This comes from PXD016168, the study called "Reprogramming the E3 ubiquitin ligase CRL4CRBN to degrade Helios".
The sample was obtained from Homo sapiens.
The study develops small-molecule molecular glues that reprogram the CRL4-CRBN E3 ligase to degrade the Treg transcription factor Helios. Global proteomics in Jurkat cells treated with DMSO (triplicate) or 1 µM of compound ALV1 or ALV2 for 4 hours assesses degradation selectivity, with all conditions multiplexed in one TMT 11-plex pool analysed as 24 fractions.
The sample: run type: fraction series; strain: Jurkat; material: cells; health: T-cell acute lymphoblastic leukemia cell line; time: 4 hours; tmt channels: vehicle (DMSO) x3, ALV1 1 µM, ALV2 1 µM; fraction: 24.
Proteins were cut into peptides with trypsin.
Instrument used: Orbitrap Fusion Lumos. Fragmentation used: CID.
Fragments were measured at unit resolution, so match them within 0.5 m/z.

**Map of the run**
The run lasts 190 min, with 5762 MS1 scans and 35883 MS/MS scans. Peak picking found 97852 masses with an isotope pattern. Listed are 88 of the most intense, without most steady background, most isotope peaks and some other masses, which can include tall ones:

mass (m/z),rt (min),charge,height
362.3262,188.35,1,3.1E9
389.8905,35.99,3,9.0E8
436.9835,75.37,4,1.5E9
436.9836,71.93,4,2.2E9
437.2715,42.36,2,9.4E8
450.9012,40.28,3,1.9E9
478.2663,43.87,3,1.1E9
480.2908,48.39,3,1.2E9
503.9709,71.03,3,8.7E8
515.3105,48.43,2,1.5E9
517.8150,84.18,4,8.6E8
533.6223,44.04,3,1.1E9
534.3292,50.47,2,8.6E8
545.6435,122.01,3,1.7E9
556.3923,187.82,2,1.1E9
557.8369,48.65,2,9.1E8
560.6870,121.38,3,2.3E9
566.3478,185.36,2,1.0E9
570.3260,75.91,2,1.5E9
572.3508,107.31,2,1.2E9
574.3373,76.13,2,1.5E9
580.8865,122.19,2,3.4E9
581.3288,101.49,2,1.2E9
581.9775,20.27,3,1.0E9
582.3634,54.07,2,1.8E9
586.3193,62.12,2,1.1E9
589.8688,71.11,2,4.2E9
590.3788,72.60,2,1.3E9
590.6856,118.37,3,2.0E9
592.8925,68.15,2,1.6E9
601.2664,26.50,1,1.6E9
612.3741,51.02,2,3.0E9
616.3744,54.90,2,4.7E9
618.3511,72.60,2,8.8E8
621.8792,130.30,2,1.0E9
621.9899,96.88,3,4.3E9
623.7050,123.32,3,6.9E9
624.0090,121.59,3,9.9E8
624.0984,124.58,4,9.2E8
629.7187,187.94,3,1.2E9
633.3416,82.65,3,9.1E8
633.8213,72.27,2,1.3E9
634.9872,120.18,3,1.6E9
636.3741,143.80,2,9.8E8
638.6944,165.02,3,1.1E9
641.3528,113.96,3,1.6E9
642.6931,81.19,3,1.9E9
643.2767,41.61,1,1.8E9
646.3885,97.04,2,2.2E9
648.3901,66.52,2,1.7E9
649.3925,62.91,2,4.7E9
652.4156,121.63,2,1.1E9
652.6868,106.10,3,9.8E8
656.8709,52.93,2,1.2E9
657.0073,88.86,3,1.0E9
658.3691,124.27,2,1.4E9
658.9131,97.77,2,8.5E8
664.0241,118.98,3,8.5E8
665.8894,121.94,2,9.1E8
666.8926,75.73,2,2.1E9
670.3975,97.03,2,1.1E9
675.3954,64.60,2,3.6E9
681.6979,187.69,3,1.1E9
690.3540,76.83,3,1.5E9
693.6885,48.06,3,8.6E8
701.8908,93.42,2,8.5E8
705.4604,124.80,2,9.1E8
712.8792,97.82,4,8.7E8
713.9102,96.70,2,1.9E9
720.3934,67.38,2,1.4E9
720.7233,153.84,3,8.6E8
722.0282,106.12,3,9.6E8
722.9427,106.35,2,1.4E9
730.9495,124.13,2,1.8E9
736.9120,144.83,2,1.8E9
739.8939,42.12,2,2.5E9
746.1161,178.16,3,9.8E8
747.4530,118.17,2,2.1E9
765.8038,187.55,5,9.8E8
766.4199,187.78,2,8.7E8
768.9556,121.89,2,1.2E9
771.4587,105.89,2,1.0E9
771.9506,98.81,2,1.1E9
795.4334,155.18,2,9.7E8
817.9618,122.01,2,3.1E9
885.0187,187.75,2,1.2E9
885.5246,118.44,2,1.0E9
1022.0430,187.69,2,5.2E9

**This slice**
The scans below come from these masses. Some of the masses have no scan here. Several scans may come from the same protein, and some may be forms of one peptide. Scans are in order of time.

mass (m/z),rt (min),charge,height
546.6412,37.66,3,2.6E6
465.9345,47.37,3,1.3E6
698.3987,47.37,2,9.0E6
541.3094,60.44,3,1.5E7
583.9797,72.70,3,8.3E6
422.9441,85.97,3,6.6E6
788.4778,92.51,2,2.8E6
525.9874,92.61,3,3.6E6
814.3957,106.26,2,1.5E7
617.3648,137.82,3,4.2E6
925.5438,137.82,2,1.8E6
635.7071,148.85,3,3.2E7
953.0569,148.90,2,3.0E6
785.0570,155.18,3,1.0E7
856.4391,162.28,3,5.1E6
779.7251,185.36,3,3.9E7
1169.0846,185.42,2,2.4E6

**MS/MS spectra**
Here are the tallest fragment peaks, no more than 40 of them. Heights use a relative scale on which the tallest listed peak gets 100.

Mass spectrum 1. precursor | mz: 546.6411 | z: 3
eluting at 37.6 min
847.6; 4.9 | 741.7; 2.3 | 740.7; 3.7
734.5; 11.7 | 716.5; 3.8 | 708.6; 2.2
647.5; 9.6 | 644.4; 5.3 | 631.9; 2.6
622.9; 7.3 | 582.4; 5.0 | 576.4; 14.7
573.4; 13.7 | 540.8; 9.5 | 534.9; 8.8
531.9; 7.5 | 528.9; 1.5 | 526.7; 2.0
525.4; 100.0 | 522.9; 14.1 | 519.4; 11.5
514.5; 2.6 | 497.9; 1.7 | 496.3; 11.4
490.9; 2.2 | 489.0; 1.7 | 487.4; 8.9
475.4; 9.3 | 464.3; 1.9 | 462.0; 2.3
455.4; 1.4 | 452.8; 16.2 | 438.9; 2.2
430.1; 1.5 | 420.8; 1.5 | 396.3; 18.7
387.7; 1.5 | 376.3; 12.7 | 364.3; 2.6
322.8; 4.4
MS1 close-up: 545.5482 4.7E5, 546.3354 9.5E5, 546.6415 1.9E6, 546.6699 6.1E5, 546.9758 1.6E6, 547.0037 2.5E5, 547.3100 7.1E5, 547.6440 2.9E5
Top candidate: [+229.1629]-YNHM[+15.9949]LSATVK[+229.1629]
Assignment confidence: confident
Protein: Condensin complex subunit 1 (NCAPD2, Q15021)
Identified fragments:
396.3  b4^2+
452.8  b5^2+
576.4  y3
522.9  b7-H2O^2+
573.4  b8-H2O^2+
376.3  y1
734.5  y5
496.3  b6^2+
647.5  y4
540.8  precursor-H2O^3+
475.4  y2
487.4  b6-H2O^2+
531.9  b7^2+
644.4  b3
582.4  b8^2+
847.6  y6
322.8  b3^2+
716.5  y5-H2O
631.9  b9^2+

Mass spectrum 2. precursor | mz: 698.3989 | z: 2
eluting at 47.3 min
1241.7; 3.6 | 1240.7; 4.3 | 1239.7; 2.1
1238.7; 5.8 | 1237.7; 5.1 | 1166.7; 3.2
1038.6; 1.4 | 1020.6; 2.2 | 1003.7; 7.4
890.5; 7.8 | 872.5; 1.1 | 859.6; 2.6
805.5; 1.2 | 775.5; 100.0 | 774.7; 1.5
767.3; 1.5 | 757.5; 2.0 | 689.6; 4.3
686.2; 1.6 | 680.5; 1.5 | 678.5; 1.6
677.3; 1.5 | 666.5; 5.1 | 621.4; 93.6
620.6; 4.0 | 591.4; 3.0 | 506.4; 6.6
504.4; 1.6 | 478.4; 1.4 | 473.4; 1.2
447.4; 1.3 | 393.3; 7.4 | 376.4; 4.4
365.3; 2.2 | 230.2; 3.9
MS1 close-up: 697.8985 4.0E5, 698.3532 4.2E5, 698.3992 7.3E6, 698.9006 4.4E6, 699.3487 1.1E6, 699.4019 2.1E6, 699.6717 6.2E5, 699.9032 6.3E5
Top candidate: [+229.1629]-YLDPSSQK[+229.1629]
Assignment confidence: confident
Protein: N-alpha-acetyltransferase 15, NatA auxiliary subunit (NAA15, Q9BXJ9)
Identified fragments:
775.5  y5
621.4  b3
890.5  y6
393.3  b1
506.4  b2
376.4  y1
689.6  precursor-H2O^2+
591.4  y3
1020.6  b7
365.3  a1
757.5  y5-H2O
504.4  y2
478.4  a2
805.5  b5
872.5  y6-H2O

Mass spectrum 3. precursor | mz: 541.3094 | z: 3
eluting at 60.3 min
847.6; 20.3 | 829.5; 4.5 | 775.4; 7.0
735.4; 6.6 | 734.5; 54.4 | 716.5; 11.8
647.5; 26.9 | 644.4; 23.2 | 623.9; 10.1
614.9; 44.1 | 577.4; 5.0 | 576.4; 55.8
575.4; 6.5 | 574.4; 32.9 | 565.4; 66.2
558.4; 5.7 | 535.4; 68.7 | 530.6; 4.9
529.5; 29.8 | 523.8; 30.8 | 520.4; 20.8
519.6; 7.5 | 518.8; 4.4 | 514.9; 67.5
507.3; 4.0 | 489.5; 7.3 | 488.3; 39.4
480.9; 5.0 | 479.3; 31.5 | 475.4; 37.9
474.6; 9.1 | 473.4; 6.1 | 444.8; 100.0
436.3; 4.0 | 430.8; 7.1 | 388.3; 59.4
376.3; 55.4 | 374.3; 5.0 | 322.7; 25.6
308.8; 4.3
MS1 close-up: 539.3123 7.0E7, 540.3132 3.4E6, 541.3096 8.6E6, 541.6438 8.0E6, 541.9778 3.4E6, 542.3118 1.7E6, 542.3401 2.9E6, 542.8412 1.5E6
Against scan 1, the neutral mass is about 16.00 Da lighter. The peaks in common include scan 1's b3, b3^2+, y1, y2, y3, y4, y5 and y6. Moved by the same mass, divided by the ion's charge: that scan's b4^2+ to 388.3, b5^2+ to 444.8, b6^2+ to 488.3, b7^2+ to 523.8, b8^2+ to 574.4.
Top candidate: [+229.1629]-YNHMLSATVK[+229.1629]
Assignment confidence: confident
Protein: Condensin complex subunit 1 (NCAPD2, Q15021)
Identified fragments:
444.8  b5^2+
535.4  precursor-H2O^3+
565.4  b8-H2O^2+
388.3  b4^2+
576.4  y3
376.3  y1
734.5  y5
488.3  b6^2+
475.4  y2
574.4  b8^2+
479.3  a2
523.8  b7^2+
647.5  y4
322.7  b3^2+
644.4  b3
847.6  y6
716.5  y5-H2O
623.9  b9^2+
775.4  b4
735.4  y5 13C
577.4  y3 13C
480.9  y7-H2O^2+
829.5  y6-H2O
507.3  b2

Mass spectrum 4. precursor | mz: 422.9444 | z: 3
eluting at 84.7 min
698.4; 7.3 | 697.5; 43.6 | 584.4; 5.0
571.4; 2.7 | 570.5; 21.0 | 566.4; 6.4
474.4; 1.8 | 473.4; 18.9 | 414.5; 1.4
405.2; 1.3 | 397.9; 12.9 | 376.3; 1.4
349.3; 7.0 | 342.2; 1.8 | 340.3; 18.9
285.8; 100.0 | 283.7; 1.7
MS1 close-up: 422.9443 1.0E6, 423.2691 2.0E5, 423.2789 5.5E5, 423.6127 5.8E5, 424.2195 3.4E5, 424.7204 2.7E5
Top candidate: [+229.1629]-PAVSLPPK[+229.1629]
Assignment confidence: confident
Protein: N-alpha-acetyltransferase 15, NatA auxiliary subunit (NAA15, Q9BXJ9)
Identified fragments:
285.8  y3^2+
697.5  b5
570.5  y3
473.4  y2
340.3  b5-H2O^2+
397.9  b6^2+
698.4  b5 13C
349.3  b5^2+
566.4  b4-H2O
584.4  b4
571.4  y3 13C
474.4  y2 13C
376.3  y1

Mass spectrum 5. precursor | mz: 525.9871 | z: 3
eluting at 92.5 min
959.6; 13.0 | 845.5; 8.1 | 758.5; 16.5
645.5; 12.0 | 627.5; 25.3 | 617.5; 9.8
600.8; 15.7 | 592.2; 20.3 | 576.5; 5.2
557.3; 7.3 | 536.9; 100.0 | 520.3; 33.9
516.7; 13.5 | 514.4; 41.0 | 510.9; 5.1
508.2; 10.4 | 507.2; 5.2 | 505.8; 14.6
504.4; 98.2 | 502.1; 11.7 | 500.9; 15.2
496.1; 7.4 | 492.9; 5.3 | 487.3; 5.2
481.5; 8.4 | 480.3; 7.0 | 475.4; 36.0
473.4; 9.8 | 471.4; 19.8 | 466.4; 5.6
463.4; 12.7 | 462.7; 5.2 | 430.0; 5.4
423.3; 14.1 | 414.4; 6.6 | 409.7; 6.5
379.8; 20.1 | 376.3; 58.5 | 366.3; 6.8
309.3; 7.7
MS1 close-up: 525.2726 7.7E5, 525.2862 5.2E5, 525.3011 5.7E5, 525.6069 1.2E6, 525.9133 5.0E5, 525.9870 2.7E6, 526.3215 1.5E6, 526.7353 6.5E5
Top candidate: [+229.1629]-LSSQLSNLQK[+229.1629]
Assignment confidence: confident
Protein: Lamin-B1 (LMNB1, P20700)
Identified fragments:
536.9  b8^2+
504.4  y2
376.3  y1
520.3  precursor-H2O^3+
627.5  b4-H2O
379.8  b5^2+
471.4  b7-H2O^2+
758.5  b5
600.8  b9^2+
423.3  b6^2+
959.6  b7
645.5  b4
617.5  y3
845.5  b6
309.3  y3^2+
480.3  b7^2+
366.3  y4^2+
414.4  b6-H2O^2+
409.7  y5^2+
466.4  y6^2+
487.3  y2-NH3

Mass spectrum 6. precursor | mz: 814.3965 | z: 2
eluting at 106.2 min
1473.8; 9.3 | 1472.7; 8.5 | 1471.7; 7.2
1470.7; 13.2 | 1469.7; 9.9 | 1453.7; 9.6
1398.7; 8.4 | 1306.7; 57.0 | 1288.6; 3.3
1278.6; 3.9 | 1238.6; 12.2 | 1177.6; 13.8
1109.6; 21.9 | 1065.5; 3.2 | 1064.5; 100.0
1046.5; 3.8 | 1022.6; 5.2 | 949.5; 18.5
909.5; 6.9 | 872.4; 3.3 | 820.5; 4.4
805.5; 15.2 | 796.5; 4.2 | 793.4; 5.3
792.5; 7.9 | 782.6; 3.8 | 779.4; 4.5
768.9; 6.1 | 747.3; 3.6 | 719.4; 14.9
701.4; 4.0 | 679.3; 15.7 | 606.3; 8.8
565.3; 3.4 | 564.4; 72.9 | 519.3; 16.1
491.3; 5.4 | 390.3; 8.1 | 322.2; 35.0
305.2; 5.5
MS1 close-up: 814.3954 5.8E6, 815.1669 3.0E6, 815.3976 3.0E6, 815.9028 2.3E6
Top candidate: [+229.1629]-C[+57.0215]Q[+0.9840]SLTEDLEFR
Assignment confidence: confident
Protein: Lamin-B1 (LMNB1, P20700)
Identified fragments:
1064.5  b7
564.4  y4
1306.7  b9
322.2  y2
1109.6  y9
949.5  b6
519.3  b2
679.3  y5
805.5  precursor-H2O^2+
719.4  b4
1177.6  b8
1238.6  y10
1453.7  b10
606.3  b3
390.3  b1
792.5  a5
909.5  y7
305.2  y2-NH3
491.3  a2
1022.6  y8
820.5  b5
701.4  b4-H2O
1278.6  a9
1046.5  b7-H2O
565.3  y4 13C
1288.6  b9-H2O
1065.5  b7 13C

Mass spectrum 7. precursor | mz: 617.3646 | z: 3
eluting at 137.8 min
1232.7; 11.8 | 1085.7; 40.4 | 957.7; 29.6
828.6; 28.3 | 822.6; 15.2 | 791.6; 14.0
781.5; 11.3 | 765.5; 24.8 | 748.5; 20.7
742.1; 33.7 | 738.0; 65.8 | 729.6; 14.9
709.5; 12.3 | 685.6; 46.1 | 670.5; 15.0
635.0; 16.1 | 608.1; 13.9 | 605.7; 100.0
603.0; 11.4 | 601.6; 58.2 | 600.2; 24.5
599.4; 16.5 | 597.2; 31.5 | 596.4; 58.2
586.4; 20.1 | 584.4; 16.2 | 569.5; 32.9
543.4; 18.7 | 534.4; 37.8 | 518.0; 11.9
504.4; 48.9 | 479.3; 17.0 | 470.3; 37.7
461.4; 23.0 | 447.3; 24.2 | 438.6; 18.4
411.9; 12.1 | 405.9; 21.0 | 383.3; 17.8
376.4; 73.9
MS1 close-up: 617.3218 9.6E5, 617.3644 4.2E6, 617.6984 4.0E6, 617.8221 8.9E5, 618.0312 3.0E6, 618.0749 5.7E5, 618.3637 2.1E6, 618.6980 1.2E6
Top candidate: [+229.1629]-LLITGTEQFNQK[+229.1629]
Assignment confidence: confident
Protein: Golgi-specific brefeldin A-resistance guanine nucleotide exchange factor 1 (GBF1, Q92538)
Identified fragments:
376.4  y1
738.0  b11^2+
504.4  y2
1085.7  b8
534.4  b8-H2O^2+
470.3  b7-H2O^2+
569.5  b3
957.7  b7
828.6  b6
765.5  y4
447.3  y5^2+
405.9  b6-H2O^2+
748.5  y4-NH3
543.4  b8^2+
383.3  y4^2+
479.3  b7^2+
670.5  b4
608.1  b9-H2O^2+
709.5  b5-H2O
1232.7  b9

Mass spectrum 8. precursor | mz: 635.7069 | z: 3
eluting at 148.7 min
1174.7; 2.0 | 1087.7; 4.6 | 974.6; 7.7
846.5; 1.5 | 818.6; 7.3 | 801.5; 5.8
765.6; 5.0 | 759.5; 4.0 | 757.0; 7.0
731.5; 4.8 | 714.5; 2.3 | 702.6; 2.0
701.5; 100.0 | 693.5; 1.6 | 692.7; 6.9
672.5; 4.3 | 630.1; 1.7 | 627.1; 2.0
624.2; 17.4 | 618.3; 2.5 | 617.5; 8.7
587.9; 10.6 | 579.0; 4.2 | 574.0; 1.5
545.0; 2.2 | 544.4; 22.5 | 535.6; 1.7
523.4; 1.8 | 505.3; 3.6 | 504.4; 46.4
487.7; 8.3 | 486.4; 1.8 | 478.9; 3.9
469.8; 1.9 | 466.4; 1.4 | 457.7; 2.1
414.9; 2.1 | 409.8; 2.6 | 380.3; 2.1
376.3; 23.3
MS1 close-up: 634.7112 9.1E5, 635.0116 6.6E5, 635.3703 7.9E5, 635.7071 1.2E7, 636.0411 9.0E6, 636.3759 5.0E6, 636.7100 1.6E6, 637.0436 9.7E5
Relative to scan 5, the neutral mass is about 329.16 Da heavier. The peaks in common include scan 5's y1, y2, y3 and y5^2+. Shifted by that mass, divided by the ion's charge: that scan's b4 to 974.6 (b7 here), b5 to 1087.7 (b8 here), b5^2+ to 544.4 (b8^2+ here), b6 to 1174.7 (b9 here), b6^2+ to 587.9 (b9^2+ here).
Top candidate: [+229.1629]-IESLSSQLSNLQK[+229.1629]
Assignment confidence: confident
Protein: Lamin-B1 (LMNB1, P20700)
Identified fragments:
701.5  b11^2+
504.4  y2
376.3  y1
544.4  b8^2+
587.9  b9^2+
617.5  y3
487.7  b7^2+
974.6  b7
818.6  y5
692.7  b11-H2O^2+
801.5  y5-NH3
765.6  b12^2+
731.5  y4
1087.7  b8
672.5  b4
579.0  b9-H2O^2+
759.5  b5
478.9  b7-H2O^2+
505.3  y2 13C
409.8  y5^2+
618.3  y3 13C
714.5  y4-NH3
414.9  b6-H2O^2+
1174.7  b9
846.5  b6

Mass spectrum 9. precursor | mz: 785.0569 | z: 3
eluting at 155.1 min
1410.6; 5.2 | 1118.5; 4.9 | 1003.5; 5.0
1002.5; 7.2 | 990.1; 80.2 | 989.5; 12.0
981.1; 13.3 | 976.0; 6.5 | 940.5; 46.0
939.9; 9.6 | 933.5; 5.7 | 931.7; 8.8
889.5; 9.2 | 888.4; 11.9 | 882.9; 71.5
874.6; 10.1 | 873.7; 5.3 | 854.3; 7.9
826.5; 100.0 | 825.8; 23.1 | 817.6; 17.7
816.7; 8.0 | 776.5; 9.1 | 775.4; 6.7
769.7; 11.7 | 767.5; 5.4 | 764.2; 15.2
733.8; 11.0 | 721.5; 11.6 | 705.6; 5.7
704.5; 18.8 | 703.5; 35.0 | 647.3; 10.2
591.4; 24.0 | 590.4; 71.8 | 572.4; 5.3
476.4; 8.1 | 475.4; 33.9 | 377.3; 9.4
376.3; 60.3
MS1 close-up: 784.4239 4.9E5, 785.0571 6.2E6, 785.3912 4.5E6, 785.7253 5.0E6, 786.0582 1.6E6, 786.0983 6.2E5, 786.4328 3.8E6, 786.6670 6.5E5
Top candidate: DQM[+15.9949]QQQLNDYEQLLDVK[+229.1629]
Assignment confidence: confident
Protein: Lamin-B1 (LMNB1, P20700)
Identified fragments:
590.4  y3
882.9  b14^2+
376.3  y1
703.5  y4
475.4  y2
591.4  y3 13C
825.8  b13^2+
704.5  y4 13C
989.5  b16^2+
888.4  b7
769.7  b12^2+
733.8  y10^2+
647.3  b5
939.9  b15^2+
377.3  y1 13C
476.4  y2 13C
816.7  y5
854.3  y12^2+
1002.5  b8
775.4  b6
572.4  y3-H2O
1003.5  b8 13C

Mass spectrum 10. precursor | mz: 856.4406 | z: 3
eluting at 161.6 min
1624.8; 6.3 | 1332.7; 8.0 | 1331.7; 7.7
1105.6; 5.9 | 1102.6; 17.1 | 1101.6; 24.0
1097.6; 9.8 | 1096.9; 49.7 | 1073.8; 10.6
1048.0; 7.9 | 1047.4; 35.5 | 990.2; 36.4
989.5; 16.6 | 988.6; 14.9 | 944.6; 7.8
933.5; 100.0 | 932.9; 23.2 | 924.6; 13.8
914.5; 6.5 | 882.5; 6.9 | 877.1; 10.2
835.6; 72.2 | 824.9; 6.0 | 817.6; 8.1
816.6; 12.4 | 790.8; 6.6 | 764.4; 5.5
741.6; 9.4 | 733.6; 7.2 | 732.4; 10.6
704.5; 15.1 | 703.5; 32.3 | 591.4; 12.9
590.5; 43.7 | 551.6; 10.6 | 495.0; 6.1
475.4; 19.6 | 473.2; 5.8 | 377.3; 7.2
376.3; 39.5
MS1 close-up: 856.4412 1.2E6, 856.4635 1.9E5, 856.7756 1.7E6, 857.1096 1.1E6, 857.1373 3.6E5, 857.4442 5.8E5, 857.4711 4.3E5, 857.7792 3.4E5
Against scan 9, this peptide measures about 214.15 Da heavier. The peaks in common include scan 9's y1, y2, y3, y4 and y5. Moved by the same mass, divided by the ion's charge: that scan's b13^2+ to 932.9, b14^2+ to 989.5, b15^2+ to 1047.4, b16^2+ to 1096.9.
Top candidate: [+229.1629]-DQMQQQLN[+0.9840]DYEQLLDVK[+229.1629]
Assignment confidence: probable
Protein: Lamin-B1 (LMNB1, P20700)
Identified fragments:
1096.9  b16^2+
590.5  y3
376.3  y1
1047.4  b15^2+
703.5  y4
1101.6  b7
932.9  b13^2+
475.4  y2
1102.6  b7 13C
989.5  b14^2+
704.5  y4 13C
988.6  b6
591.4  y3 13C
816.6  y5
732.4  b4
551.6  b7^2+
1073.8  y7
817.6  y5 13C
1332.7  b9 13C
1048.0  y15^2+
944.6  y6
1331.7  b9
377.3  y1 13C
790.8  y11^2+
495.0  b6^2+

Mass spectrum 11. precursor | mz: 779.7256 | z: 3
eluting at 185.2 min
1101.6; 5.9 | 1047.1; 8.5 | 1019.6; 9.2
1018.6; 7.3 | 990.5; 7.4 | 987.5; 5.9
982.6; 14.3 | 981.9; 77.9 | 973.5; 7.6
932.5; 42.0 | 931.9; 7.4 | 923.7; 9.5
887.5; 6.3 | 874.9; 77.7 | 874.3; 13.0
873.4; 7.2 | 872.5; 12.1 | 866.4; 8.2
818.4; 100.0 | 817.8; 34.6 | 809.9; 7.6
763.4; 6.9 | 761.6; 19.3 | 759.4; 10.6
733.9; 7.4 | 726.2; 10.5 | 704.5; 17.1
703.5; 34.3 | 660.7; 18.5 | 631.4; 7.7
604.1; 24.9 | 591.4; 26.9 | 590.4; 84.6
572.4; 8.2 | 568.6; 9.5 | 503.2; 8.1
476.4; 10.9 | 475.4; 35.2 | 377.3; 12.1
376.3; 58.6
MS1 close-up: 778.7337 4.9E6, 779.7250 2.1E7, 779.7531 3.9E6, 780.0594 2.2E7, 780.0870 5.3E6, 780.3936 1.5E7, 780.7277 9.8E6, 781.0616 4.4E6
Compared with scan 9, the neutral mass is about 15.99 Da lighter. The peaks in common include that scan's y1, y2, y3 and y4. Moved by the same mass, divided by the ion's charge: that scan's b5 to 631.4, b6 to 759.4, b7 to 872.5, b12^2+ to 761.6, b13^2+ to 817.8.
Top candidate: DQMQQQLNDYEQLLDVK[+229.1629]
Assignment confidence: confident
Protein: Lamin-B1 (LMNB1, P20700)
Identified fragments:
590.4  y3
981.9  b16^2+ or y14^2+
376.3  y1
475.4  y2
817.8  b13^2+
703.5  y4
591.4  y3 13C
761.6  b12^2+
704.5  y4 13C
874.3  b14^2+
872.5  b7
377.3  y1 13C
476.4  y2 13C
759.4  b6
572.4  y3-H2O
503.2  b4
631.4  b5
931.9  b15^2+
873.4  b7 13C
1101.6  b9

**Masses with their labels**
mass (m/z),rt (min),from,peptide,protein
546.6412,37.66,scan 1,[+229.1629]-YNHM[+15.9949]LSATVK[+229.1629],NCAPD2
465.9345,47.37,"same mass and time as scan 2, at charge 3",[+229.1629]-YLDPSSQK[+229.1629],NAA15
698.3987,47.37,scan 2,[+229.1629]-YLDPSSQK[+229.1629],NAA15
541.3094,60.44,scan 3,[+229.1629]-YNHMLSATVK[+229.1629],NCAPD2
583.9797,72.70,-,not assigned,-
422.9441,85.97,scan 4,[+229.1629]-PAVSLPPK[+229.1629],NAA15
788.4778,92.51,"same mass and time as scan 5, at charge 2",[+229.1629]-LSSQLSNLQK[+229.1629],LMNB1
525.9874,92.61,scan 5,[+229.1629]-LSSQLSNLQK[+229.1629],LMNB1
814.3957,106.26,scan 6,[+229.1629]-C[+57.0215]Q[+0.9840]SLTEDLEFR,LMNB1
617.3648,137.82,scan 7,[+229.1629]-LLITGTEQFNQK[+229.1629],GBF1
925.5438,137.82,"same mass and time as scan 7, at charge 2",[+229.1629]-LLITGTEQFNQK[+229.1629],GBF1
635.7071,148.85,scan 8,[+229.1629]-IESLSSQLSNLQK[+229.1629],LMNB1
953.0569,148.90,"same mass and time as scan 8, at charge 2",[+229.1629]-IESLSSQLSNLQK[+229.1629],LMNB1
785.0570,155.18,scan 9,DQM[+15.9949]QQQLNDYEQLLDVK[+229.1629],LMNB1
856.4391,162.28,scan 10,[+229.1629]-DQMQQQLN[+0.9840]DYEQLLDVK[+229.1629],LMNB1
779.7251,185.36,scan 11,DQMQQQLNDYEQLLDVK[+229.1629],LMNB1
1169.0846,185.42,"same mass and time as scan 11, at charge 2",DQMQQQLNDYEQLLDVK[+229.1629],LMNB1

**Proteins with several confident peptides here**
- Scans 2 and 4: 2 peptides of N-alpha-acetyltransferase 15, NatA auxiliary subunit (NAA15, Q9BXJ9). These scans cover residues 2-9 and 774-781 of its 866 residues.
- Scans 5, 6, 8, 9, 10 and 11: 4 peptides of Lamin-B1 (LMNB1, P20700). These scans cover residues 198-208, 300-312 and 351-367 of its 586 residues.